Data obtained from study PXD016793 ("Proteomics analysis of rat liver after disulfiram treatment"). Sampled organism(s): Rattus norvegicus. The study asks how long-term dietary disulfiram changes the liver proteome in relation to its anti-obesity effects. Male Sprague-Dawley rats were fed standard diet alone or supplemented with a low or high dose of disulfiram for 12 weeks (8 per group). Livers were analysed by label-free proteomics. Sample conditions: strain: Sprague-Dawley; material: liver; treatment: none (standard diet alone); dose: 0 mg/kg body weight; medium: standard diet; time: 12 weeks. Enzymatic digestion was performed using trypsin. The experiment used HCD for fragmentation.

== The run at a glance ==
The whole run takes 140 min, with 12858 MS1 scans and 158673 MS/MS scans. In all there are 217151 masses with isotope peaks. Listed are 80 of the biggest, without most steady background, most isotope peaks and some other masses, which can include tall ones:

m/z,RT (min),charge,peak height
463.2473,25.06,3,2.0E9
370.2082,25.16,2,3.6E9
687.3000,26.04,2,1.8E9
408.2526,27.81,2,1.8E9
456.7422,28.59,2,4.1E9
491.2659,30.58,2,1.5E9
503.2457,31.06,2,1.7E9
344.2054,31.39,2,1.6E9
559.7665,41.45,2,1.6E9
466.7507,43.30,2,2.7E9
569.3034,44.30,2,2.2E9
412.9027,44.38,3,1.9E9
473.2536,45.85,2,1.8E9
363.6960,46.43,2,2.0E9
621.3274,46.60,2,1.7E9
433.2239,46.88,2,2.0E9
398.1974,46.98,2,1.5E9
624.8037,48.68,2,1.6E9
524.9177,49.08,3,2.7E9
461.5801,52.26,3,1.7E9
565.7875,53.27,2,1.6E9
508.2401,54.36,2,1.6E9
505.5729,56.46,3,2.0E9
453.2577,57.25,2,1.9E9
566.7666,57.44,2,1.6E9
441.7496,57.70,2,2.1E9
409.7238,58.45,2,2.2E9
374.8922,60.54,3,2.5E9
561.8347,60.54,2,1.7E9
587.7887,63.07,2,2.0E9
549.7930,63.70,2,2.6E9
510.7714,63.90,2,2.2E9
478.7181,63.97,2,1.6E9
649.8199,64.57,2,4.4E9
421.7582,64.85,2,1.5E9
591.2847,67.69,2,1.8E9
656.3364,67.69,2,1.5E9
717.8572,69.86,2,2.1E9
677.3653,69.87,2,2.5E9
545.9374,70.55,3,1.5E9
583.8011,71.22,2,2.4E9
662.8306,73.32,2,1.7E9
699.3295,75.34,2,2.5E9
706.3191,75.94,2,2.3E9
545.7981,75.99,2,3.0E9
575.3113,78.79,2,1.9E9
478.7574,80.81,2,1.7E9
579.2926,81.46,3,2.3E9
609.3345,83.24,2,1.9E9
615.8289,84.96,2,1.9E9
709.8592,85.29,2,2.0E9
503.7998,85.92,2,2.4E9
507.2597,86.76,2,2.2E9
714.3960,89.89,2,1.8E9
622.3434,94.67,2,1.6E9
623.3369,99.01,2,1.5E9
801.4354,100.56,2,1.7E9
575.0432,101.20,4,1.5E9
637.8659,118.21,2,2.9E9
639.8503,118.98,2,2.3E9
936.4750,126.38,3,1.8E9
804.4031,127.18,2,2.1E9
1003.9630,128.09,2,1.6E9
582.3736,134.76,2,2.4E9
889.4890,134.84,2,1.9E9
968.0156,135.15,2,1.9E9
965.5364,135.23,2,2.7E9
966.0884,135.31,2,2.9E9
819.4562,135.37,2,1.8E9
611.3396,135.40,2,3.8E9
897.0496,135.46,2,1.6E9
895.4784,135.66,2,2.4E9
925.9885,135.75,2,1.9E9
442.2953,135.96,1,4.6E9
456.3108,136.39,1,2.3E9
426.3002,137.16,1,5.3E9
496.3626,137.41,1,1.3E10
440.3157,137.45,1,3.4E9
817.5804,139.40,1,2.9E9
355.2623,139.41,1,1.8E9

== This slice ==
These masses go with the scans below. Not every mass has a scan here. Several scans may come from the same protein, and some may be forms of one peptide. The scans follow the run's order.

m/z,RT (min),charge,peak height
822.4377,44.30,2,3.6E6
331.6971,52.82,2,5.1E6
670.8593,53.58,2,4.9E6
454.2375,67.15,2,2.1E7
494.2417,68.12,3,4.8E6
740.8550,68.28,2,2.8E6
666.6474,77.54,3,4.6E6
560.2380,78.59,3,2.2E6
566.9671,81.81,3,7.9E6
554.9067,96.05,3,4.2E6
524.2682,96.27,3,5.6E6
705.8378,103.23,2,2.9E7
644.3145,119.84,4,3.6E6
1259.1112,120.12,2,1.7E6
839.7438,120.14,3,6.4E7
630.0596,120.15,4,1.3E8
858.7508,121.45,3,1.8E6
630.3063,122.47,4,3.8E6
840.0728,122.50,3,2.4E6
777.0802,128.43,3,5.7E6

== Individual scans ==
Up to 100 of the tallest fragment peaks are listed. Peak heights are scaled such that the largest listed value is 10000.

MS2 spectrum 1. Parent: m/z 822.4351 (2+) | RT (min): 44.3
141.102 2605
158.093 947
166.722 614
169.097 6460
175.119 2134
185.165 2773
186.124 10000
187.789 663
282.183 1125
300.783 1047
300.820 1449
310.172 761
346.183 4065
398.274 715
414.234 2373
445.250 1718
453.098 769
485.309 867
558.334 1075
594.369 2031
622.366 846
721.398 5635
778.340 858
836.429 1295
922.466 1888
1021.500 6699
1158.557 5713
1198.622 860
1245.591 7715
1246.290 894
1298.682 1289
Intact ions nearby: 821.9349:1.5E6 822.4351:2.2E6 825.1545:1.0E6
Ranked matches: unidentified

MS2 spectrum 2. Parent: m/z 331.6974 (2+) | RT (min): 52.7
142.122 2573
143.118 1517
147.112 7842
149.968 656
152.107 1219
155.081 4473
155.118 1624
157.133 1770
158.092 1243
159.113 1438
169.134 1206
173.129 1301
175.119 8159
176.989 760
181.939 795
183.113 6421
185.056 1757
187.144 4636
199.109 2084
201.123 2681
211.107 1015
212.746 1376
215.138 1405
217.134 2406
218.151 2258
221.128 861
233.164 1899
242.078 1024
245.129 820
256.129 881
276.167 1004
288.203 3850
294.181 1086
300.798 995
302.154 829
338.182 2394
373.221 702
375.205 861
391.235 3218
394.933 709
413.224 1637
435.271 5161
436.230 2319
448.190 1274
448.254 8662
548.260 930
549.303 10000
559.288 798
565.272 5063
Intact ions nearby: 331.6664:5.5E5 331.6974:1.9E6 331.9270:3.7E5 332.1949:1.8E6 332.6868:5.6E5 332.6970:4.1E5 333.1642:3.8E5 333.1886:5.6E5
Ranked matches: unidentified

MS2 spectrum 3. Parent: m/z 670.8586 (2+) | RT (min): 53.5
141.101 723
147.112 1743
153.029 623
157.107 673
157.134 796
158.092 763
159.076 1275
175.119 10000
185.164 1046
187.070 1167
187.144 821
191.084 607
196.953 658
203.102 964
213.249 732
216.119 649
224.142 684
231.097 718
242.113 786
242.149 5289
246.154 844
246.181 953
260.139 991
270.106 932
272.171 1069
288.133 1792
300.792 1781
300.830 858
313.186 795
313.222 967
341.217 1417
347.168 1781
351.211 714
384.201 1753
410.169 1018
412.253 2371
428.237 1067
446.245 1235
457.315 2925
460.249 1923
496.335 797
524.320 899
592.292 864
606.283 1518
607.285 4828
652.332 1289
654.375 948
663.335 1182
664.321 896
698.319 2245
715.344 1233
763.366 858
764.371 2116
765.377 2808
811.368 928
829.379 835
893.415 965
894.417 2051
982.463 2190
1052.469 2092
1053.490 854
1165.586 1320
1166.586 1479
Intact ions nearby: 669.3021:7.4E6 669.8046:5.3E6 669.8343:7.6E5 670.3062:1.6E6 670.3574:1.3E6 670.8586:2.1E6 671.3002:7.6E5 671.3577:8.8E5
Ranked matches:
- GALVAVNPGDRDR isolated at M+1 [99%]
Labelled peaks: y1-H2O at 157.107, y1-NH3 at 158.092, y1 at 175.119, b3-H2O at 224.142, b3 at 242.149, PGD internal at 270.106, a4 at 313.222, b4 at 341.217, b5 at 412.253, y3-H2O at 428.237, y3 at 446.245, y6-NH3 at 698.319, y6 at 715.344, y7-H2O at 811.368, y7 at 829.379, y9-NH3 at 982.463, b12 at 1165.586, b12 M+1 at 1166.586

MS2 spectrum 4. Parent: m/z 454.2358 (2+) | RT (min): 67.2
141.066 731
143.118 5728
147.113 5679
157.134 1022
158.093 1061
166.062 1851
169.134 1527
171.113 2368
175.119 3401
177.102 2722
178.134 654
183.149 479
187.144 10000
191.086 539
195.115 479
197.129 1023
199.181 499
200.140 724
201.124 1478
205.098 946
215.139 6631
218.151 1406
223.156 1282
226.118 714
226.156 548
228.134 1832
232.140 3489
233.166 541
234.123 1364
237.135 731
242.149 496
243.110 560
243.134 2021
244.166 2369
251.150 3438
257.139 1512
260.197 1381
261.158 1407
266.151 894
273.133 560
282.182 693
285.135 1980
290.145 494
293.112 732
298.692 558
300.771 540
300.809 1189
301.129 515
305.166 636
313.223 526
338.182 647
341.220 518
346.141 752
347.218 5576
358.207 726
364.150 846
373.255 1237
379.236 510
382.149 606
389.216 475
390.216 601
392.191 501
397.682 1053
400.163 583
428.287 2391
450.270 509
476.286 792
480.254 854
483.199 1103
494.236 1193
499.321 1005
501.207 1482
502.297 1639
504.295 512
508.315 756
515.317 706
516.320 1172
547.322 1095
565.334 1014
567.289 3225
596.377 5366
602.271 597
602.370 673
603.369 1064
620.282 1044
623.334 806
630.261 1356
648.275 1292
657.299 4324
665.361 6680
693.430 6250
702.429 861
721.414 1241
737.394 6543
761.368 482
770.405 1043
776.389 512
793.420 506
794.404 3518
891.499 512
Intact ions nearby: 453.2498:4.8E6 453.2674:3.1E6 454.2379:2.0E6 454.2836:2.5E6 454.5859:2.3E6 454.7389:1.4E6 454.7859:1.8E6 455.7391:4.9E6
Ranked matches:
- HFDTFLK [90%]
Labelled peaks: y1 at 147.113, a2 at 257.139, y2 at 260.197, b2 at 285.135, b3-H2O at 382.149, b3 at 400.163, b4-H2O at 483.199, b4 at 501.207, y4 at 508.315, a5 at 620.282, y5 at 623.334, b5-H2O at 630.261, b5 at 648.275, b6 at 761.368, y6 at 770.405

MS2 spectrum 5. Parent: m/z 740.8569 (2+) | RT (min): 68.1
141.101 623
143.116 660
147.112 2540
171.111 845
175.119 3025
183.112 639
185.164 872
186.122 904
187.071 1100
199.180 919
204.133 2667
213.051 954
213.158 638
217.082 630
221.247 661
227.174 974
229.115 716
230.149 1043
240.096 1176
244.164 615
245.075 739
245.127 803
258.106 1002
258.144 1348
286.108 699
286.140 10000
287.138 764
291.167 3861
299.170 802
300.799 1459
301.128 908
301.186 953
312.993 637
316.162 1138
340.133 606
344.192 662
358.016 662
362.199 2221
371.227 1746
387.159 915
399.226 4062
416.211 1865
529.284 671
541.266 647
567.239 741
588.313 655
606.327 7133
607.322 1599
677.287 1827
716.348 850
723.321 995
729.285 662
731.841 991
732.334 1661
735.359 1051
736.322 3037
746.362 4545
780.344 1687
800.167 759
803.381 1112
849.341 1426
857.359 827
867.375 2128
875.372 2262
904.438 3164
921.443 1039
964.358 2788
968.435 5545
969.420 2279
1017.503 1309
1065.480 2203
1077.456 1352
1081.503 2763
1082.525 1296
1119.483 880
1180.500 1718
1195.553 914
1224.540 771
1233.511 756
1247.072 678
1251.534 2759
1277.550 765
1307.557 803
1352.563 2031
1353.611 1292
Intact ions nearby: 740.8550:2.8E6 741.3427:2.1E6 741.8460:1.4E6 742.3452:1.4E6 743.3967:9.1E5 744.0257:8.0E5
Ranked matches:
- KTADGSWEPFASGK [99%]
Labelled peaks: y1 at 147.112, y2-H2O at 186.122, y2 at 204.133, b2 at 230.149, y3 at 291.167, b3 at 301.186, PFA internal at 316.162, y4-H2O at 344.192, y4 at 362.199, b4 at 416.211, y6-H2O at 588.313, y6 at 606.327, p-H2O++ at 731.841, p-NH3++ at 732.334, y7 at 735.359, b7 at 746.362, y8 at 921.443, y10 at 1065.480

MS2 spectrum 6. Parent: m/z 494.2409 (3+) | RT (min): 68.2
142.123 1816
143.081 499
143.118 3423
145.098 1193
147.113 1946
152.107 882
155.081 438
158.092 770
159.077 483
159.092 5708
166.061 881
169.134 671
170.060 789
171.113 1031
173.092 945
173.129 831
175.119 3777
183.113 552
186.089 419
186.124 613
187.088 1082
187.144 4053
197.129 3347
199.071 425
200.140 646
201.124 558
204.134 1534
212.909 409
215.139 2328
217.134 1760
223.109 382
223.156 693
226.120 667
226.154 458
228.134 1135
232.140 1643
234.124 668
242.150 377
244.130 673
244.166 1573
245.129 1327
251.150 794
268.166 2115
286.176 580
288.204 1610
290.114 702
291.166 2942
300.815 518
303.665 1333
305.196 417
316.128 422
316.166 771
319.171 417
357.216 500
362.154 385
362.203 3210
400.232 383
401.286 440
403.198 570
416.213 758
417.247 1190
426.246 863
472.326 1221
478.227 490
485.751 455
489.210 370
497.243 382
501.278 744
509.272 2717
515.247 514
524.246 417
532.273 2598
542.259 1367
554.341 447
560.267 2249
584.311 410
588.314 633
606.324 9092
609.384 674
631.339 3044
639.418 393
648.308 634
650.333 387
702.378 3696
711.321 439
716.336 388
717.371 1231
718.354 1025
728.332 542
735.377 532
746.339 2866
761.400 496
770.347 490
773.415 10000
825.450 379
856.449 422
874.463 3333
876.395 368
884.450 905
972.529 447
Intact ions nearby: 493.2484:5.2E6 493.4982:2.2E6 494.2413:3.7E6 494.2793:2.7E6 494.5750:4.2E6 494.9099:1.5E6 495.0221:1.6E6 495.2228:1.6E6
The same neutral mass as scan 5, in a different charge state and at about the same time. Shared peaks include scan 5's b4, y1, y2, y3, y4 and y6.
Ranked matches:
- KTADGSWEPFASGK [99%]
Labelled peaks: y1 at 147.113, imm. W at 159.092, y4-NH3++ at 173.092, y2-H2O at 186.124, y2 at 204.134, y3 at 291.166, y6++ at 303.665, PFA internal at 316.166, y4 at 362.203, PFAS internal at 403.198, b4 at 416.213, y5 at 509.272, y10-H2O++ at 524.246, b6-H2O at 542.259, b6 at 560.267, y6-H2O at 588.314, y6 at 606.324, a7 at 718.354, b7-H2O at 728.332, b7 at 746.339
Likely co-fragmented peptide: LTAAVDELR, charge 2, m/z 494.28; its peaks: y1 at 175.119, b2 at 215.139, b3 at 286.176, y2 at 288.204, y3 at 417.247, y4 at 532.273, y5 at 631.339, y6 at 702.378, y7 at 773.415, y8 at 874.463

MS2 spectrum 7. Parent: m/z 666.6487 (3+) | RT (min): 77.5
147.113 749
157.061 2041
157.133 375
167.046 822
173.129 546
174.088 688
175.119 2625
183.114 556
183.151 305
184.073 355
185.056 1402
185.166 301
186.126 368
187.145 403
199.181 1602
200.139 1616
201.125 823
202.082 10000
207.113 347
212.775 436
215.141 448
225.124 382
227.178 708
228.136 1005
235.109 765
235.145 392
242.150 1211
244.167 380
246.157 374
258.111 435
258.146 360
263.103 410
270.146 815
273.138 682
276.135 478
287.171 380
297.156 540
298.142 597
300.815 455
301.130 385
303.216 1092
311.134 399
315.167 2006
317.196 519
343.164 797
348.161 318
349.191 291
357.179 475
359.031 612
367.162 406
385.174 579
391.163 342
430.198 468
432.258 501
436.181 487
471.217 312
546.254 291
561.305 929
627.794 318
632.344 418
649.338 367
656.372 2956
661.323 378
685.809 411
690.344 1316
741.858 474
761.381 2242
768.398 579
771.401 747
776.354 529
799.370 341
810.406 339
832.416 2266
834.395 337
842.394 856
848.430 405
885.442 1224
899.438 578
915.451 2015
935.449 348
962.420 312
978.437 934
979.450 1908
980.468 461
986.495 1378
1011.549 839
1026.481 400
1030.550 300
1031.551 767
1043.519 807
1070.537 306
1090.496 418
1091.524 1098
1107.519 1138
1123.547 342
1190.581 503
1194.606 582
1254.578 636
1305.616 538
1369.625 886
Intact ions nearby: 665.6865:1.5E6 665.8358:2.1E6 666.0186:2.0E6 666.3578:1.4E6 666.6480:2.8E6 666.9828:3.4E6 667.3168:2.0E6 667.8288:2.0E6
Ranked matches:
- SNLSNIDFQM(+15.99)AAEEEKR [99%]
Labelled peaks: a2 at 174.088, y1 at 175.119, b2-H2O at 184.073, b2-NH3 at 185.056, NL-CO internal at 200.139, b2 at 202.082, NL internal at 228.136, DF-CO internal at 235.109, EK internal at 258.146, DF internal at 263.103, FQ internal at 276.135, a3 at 287.171, b3-H2O at 297.156, b3-NH3 at 298.142, y2 at 303.216, b3 at 315.167, NID internal at 343.164, b4-NH3 at 385.174, DFQ internal at 391.163, y3 at 432.258, y4 at 561.305, y10++ at 627.794, y5 at 690.344, y12++ at 741.858, y6 at 761.381, y7 at 832.416, y14++ at 842.394, y8-CH4SO at 915.451, y8-NH3 at 962.420, y8 at 979.450, y9-CH4SO at 1043.519, y9-NH3 at 1090.496, y9 at 1107.519, y10-CH4SO at 1190.581, y10 at 1254.578, y11-CH4SO at 1305.616, y11 at 1369.625
Likely co-fragmented peptide: LSM(+15.99)TNDPLEAAR, charge 2, m/z 667.33; its peaks: b2 at 201.125, y2 at 246.157, y3 at 317.196, b3 at 348.161, y6 at 656.372, y7 at 771.401, y8 at 885.442, y9 at 986.495

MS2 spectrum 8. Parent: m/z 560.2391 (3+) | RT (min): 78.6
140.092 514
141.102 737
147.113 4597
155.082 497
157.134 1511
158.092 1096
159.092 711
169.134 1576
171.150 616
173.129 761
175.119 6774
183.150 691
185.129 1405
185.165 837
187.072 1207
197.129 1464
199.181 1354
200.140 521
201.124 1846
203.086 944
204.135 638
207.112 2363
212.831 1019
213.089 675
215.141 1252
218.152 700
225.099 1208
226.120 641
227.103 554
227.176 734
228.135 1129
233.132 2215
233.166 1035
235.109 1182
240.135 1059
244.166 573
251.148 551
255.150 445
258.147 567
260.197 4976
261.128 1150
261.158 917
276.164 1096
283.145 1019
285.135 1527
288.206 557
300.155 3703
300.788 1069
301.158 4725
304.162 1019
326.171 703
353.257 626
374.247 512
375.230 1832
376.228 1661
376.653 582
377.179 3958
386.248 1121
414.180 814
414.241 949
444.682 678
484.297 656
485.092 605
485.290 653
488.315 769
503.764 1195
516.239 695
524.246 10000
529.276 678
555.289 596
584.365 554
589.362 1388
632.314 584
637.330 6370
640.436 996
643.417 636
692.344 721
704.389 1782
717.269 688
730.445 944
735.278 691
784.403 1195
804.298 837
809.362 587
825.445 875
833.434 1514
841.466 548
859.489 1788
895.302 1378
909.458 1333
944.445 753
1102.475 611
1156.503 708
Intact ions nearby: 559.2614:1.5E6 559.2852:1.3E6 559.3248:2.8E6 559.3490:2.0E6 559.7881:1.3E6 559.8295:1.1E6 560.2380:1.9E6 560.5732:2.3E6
Ranked matches:
- YASHEM(+15.99)C(+57.02)FLFSDR [99%]
Labelled peaks: y1-NH3 at 158.092, y1 at 175.119, a2 at 207.112, b2 at 235.109, y3 at 377.179, y4 at 524.246, y5 at 637.330, b6-H2O at 717.269, b6 at 735.278, y6 at 784.403, b7 at 895.302, y7 at 944.445

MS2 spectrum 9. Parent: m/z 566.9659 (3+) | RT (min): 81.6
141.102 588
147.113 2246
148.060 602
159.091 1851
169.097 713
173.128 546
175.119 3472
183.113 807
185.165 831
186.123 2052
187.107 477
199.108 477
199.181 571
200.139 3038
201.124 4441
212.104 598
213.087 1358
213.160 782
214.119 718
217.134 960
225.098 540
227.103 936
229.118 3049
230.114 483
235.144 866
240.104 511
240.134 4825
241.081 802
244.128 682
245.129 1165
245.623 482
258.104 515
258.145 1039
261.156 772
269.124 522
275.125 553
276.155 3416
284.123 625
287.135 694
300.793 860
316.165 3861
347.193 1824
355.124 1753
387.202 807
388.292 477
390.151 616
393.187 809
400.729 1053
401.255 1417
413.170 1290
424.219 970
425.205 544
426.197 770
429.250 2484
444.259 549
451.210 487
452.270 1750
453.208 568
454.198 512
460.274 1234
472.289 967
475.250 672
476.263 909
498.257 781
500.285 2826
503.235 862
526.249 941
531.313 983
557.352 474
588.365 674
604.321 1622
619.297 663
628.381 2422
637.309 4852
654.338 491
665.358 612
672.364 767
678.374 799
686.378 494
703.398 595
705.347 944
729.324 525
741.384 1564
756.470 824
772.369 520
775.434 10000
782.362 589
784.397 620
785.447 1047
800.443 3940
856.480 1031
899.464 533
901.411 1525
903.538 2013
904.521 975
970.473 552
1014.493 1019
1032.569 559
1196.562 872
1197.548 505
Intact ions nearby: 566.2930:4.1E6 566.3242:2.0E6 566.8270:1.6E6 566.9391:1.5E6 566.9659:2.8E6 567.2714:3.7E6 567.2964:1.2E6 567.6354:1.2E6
Ranked matches:
- HTGPPFYVPDAELKK [90%]
Labelled peaks: y1 at 147.113, b5++ at 245.623, y3 at 388.292, b4 at 393.187, y7++ at 400.729, y5 at 588.365, b6-H2O at 619.297, b6 at 637.309, y6-NH3 at 686.378, y6 at 703.398, b7-H2O at 782.362, y7 at 800.443

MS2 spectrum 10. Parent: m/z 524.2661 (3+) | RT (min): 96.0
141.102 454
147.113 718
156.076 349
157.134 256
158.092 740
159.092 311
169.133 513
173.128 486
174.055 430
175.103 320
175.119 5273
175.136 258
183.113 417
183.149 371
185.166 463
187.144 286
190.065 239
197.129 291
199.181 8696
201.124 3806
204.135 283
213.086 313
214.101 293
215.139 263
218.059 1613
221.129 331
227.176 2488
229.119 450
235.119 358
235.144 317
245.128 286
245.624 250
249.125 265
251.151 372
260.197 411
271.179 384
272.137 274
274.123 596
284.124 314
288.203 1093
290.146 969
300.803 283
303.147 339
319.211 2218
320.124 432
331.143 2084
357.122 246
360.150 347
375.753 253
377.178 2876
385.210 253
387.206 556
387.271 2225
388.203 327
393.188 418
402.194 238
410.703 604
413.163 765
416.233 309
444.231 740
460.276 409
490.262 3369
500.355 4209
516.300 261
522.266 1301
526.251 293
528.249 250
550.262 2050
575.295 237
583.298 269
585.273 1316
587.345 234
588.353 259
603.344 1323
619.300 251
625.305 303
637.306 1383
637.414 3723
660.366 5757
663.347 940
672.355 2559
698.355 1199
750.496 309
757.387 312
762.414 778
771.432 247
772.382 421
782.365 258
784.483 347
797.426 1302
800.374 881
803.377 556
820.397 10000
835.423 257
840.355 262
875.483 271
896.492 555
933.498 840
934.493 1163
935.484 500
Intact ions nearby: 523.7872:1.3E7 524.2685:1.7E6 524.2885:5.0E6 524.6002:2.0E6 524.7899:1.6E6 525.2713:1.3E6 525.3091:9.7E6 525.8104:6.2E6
Relative to scan 9, the neutral mass is about 128.10 Da lighter. Recurring here: scan 9's b4, b5++, b6 and y1. Shifted by that mass: that scan's y3 to 260.197 (y2 here), y5 to 460.276 (y4 here), y7 to 672.355 (y6 here).
Ranked matches:
- HTGPPFYVPDAELK [90%]
Labelled peaks: y1 at 147.113, b5++ at 245.624, y2 at 260.197, b4 at 393.188, y4 at 460.276, b6-H2O at 619.300, b6 at 637.306, y6 at 672.355, a7 at 772.382, b7-H2O at 782.365, b7 at 800.374, y8 at 934.493
Likely co-fragmented peptide: LLC(+57.02)GLLSDR, charge 2, m/z 523.79; its peaks: y1 at 175.119, b2 at 227.176, y2 at 290.146, y3 at 377.178, b3 at 387.206, b4 at 444.231, y4 at 490.262, y5 at 603.344, y6 at 660.366, y7 at 820.397

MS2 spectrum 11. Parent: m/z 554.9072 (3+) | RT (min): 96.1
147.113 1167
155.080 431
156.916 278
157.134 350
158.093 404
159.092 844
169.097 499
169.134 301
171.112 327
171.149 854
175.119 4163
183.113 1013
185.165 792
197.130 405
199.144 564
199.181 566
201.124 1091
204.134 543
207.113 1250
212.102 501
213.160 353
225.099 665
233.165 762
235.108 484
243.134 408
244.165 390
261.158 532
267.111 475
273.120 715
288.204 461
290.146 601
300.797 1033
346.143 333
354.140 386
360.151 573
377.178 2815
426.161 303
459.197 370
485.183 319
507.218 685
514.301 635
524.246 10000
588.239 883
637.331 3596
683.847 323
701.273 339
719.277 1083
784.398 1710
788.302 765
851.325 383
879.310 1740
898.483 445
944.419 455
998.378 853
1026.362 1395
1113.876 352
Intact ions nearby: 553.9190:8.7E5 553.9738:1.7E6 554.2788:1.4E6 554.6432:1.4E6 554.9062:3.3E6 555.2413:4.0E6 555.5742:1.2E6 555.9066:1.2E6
Against scan 8, the neutral mass is about 16.00 Da lighter. Recurring here: scan 8's b2, y1, y3, y4, y5 and y6. Shifted by that mass: scan 8's b6 to 719.277, b7 to 879.310.
Ranked matches:
- YASHEMC(+57.02)FLFSDR [99%]
Labelled peaks: y1-NH3 at 158.093, y1 at 175.119, a2 at 207.113, SH internal at 225.099, FL-CO internal at 233.165, b2 at 235.108, FL internal at 261.158, y2-NH3 at 273.120, y2 at 290.146, SHE internal at 354.140, b6++ at 360.151, y3 at 377.178, b4 at 459.197, SHEM internal at 485.183, y4-NH3 at 507.218, y4 at 524.246, b5 at 588.239, y5 at 637.331, b6-H2O at 701.273, b6 at 719.277, y6 at 784.398, b7 at 879.310, y7 at 944.419, a8 at 998.378, b8 at 1026.362

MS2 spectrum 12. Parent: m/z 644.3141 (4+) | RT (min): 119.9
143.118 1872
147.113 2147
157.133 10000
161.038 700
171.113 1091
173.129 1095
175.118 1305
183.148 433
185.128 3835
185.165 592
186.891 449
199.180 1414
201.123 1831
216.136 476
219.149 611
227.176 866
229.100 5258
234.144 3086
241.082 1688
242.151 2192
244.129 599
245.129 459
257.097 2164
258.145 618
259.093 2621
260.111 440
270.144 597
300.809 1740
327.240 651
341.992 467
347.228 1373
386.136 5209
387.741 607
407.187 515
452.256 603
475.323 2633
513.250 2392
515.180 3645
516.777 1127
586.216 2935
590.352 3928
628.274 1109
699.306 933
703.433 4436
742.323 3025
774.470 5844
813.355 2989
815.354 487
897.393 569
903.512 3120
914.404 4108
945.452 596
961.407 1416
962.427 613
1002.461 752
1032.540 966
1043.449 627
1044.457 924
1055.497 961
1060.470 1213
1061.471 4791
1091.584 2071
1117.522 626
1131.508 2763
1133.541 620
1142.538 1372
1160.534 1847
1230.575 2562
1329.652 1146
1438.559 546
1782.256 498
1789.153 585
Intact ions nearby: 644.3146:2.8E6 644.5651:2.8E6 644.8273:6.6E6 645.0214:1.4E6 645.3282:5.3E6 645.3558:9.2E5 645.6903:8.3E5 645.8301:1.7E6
Ranked matches:
- ALGISPFHEYAEVVFTANDSGH(+57.02)R [40%]
Labelled peaks: a2 at 157.133, y1 at 175.118, b2 at 185.128, b3 at 242.151, GIS internal at 258.145, y7++ at 407.187, y4 at 513.250, y5 at 628.274, y6 at 742.323, y7 at 813.355, y8-NH3 at 897.393, y8 at 914.404, y9-H2O at 1043.449, y9-NH3 at 1044.457, y9 at 1061.471, y10-H2O at 1142.538, y10 at 1160.534

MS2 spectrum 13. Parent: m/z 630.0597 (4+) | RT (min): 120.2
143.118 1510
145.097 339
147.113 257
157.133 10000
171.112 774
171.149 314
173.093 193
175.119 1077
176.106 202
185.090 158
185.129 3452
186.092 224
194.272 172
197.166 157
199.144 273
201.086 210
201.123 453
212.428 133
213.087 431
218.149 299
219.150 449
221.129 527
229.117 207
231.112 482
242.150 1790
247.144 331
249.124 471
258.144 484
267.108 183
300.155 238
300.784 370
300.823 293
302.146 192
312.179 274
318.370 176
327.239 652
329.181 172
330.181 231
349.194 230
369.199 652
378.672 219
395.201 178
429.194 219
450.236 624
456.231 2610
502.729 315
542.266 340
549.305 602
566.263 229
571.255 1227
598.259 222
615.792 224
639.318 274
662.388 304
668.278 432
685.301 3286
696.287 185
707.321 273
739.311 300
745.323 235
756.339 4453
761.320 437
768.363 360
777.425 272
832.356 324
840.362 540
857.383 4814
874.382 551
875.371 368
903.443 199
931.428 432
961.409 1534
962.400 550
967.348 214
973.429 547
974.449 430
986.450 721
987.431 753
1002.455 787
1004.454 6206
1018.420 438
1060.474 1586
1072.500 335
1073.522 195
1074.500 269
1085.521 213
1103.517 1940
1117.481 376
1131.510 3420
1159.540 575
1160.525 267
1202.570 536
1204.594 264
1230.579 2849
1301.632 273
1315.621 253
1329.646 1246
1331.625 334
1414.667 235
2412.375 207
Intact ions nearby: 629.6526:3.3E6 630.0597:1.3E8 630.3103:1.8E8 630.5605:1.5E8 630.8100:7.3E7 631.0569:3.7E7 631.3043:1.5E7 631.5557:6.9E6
Ranked matches:
- ALGISPFHEYAEVVFTANDSGHR [99%]
Labelled peaks: LG-CO internal at 143.118, TA-CO internal at 145.097, a2 at 157.133, LG internal at 171.112, VV-CO internal at 171.149, TA internal at 173.093, y1 at 175.119, SP internal at 185.090, b2 at 185.129, VV internal at 199.144, AE internal at 201.086, IS internal at 201.123, VF-CO internal at 219.150, FT-CO internal at 221.129, EV internal at 229.117, FT-H2O internal at 231.112, b3 at 242.150, VF internal at 247.144, FT internal at 249.124, GIS internal at 258.144, HE internal at 267.108, AEV internal at 300.155, y2 at 312.179, y3 at 369.199, y7++ at 378.672, y8++ at 429.194, y4 at 456.231, y9++ at 502.729, y5 at 571.255, y6-NH3 at 668.278, y6 at 685.301, y7-NH3 at 739.311, y7 at 756.339, y8-NH3 at 840.362, y8 at 857.383, y9-H2O at 986.450, y9-NH3 at 987.431, y9 at 1004.454, y10-H2O at 1085.521, y10 at 1103.517, b12 at 1315.621, y12 at 1331.625

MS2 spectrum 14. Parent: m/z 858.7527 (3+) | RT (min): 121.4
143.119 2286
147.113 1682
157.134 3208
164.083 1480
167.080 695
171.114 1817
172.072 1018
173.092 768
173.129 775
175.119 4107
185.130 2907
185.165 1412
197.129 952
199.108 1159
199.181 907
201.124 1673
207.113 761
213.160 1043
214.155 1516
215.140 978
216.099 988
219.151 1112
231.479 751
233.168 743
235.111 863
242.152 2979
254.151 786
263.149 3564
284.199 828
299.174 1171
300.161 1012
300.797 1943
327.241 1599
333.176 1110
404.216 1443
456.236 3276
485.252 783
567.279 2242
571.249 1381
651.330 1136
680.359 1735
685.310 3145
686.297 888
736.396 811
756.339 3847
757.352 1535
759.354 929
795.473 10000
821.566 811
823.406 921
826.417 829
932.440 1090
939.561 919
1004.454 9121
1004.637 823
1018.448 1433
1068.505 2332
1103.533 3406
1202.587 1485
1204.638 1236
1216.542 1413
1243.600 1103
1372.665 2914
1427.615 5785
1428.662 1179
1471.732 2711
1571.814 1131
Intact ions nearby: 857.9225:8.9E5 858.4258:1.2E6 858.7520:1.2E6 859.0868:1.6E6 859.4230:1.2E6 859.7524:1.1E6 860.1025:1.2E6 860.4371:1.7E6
Relative to scan 13, this peptide measures about 57.03 Da heavier. Shared peaks include that scan's b3, y1, y4, y5, y6, y7, y9 and y10. Shifted by that mass: that scan's b12 to 1372.665.
Ranked matches:
- ALGISPFH(+57.02)EYAEVVFTANDSGHR [50%]
- (+57.02)-ALGISPFHEYAEVVFTANDSGHR [5%]
Labelled peaks under the best match: a2 at 157.134, y1 at 175.119, b2 at 185.130, a3 at 214.155, b3 at 242.152, LGI internal at 284.199, y4 at 456.236, y5 at 571.249, y6 at 685.310, y7 at 756.339, y9 at 1004.454, y17++ at 1018.448, y10 at 1103.533, y11 at 1202.587, b11 at 1243.600, b12 at 1372.665, b13 at 1471.732

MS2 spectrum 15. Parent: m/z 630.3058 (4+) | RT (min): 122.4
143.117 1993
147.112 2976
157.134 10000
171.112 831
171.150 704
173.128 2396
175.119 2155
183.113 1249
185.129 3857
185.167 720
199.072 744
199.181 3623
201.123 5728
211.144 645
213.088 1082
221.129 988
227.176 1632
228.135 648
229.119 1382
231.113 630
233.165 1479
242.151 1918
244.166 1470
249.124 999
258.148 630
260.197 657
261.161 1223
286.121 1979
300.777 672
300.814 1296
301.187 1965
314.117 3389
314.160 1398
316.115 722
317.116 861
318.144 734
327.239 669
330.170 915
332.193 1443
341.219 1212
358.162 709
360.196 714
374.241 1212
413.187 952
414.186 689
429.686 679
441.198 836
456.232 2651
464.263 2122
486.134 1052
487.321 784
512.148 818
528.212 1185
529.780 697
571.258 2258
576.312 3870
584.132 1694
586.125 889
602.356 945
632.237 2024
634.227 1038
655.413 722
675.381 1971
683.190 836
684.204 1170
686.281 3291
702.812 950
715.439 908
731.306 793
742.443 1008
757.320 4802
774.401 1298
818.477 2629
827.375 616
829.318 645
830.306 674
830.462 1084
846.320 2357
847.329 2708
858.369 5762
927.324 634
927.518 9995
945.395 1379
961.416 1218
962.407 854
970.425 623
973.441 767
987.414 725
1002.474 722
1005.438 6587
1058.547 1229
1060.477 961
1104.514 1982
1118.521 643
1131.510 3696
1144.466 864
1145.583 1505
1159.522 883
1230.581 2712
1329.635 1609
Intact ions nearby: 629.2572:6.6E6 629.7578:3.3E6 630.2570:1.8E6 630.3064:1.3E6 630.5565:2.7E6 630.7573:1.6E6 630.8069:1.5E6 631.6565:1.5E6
Against scan 13, this peptide measures about 0.98 Da heavier. The peaks in common include scan 13's b2, b3, y1, y4 and y5. Moved by the same mass, divided by the ion's charge: that scan's y6 to 686.281, y7 to 757.320, y8 to 858.369, y8++ to 429.686, y9 to 1005.438.
Ranked matches:
- ALGISPFHEYAEVVFTAN(+0.98)DSGHR [90%]
Labelled peaks: a2 at 157.134, y1 at 175.119, b2 at 185.129, b3 at 242.151, y8++ at 429.686, y4 at 456.232, y5 at 571.258, y6 at 686.281, y7 at 757.320, y8 at 858.369, y9 at 1005.438, y10 at 1104.514

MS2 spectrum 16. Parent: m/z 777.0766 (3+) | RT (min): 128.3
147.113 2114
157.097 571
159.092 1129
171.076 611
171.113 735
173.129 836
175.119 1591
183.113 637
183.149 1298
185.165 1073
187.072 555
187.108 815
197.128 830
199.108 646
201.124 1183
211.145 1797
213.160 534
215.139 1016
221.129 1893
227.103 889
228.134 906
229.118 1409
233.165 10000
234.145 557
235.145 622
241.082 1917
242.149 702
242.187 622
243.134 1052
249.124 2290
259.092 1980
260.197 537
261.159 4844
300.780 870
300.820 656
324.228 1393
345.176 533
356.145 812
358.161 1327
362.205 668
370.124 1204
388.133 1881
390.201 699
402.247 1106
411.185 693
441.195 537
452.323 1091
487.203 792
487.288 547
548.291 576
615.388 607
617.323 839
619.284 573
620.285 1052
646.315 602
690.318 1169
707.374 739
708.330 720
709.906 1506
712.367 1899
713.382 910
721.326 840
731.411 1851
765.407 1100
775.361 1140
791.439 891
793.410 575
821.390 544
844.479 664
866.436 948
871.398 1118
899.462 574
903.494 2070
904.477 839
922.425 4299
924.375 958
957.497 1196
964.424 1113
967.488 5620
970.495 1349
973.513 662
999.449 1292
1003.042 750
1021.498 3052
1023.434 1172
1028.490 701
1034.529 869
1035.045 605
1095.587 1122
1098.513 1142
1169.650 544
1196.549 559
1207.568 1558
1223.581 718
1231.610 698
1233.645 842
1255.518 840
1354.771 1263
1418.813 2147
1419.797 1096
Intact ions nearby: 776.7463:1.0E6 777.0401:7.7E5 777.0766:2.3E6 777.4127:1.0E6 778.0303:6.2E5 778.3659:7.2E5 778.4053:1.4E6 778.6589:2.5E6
Ranked matches:
- FLEEEVYPLLKPYGSVM(+15.99)AVK isolated at M+1 [85%]
Labelled peaks: y1 at 147.113, a2 at 233.165, b2 at 261.159, PLL internal at 324.228, EEV internal at 358.161, a3 at 362.205, EEE-H2O internal at 370.124, EEE internal at 388.133, b3 at 390.201, PLLK internal at 452.323, EEEV internal at 487.203, YPLL internal at 487.288, y10++ at 548.291, y7 at 707.374, y13++ at 709.906, y14++ at 791.439, y9-CH4SO at 903.494, y9 at 967.488, y18++ at 1034.529, y10 at 1095.587, b10 at 1233.645, y13 at 1418.813

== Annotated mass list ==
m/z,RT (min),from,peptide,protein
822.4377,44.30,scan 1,no label,-
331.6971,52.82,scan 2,no label,-
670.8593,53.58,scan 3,GALVAVNPGDRDR isolated at M+1,Tpmt
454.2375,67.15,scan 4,HFDTFLK,Tpmt
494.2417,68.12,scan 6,KTADGSWEPFASGK,Ttr
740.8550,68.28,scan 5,KTADGSWEPFASGK,Ttr
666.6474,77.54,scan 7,SNLSNIDFQM(+15.99)AAEEEKR,Adsl
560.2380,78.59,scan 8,YASHEM(+15.99)C(+57.02)FLFSDR,Adsl
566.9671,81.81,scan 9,HTGPPFYVPDAELKK,Tpmt
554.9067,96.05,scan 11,YASHEMC(+57.02)FLFSDR,Adsl
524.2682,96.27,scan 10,HTGPPFYVPDAELK,Tpmt
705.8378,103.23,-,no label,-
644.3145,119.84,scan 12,ALGISPFHEYAEVVFTANDSGH(+57.02)R (only a guess),"Ttr, if the peptide is right"
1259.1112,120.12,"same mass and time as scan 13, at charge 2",ALGISPFHEYAEVVFTANDSGHR,Ttr
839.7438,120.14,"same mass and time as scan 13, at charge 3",ALGISPFHEYAEVVFTANDSGHR,Ttr
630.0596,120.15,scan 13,ALGISPFHEYAEVVFTANDSGHR,Ttr
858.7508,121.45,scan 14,ALGISPFH(+57.02)EYAEVVFTANDSGHR (uncertain),"Ttr, if the peptide is right"
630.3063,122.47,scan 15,ALGISPFHEYAEVVFTAN(+0.98)DSGHR,Ttr
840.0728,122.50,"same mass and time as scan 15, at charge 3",ALGISPFHEYAEVVFTAN(+0.98)DSGHR,Ttr
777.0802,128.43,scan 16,FLEEEVYPLLKPYGSVM(+15.99)AVK isolated at M+1,Adsl

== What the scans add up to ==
- Scans 3, 4, 9 and 10: 4 peptides of Thiopurine S-methyltransferase (Tpmt, Q9Z0T0). These scans cover residues 47-53, 148-160 and 187-201 of its 240 residues.
- Scans 5, 6, 13 and 15: 2 peptides of Transthyretin (Ttr, P02767). These scans cover residues 55-68 and 101-123 of its 147 residues. Scans 12 and 14 may belong here too.
- Scans 7, 8, 11 and 16: 3 peptides of Adenylosuccinate lyase (Adsl, A6HSY1). These scans cover residues 21-33, 67-83 and 460-479 of its 484 residues.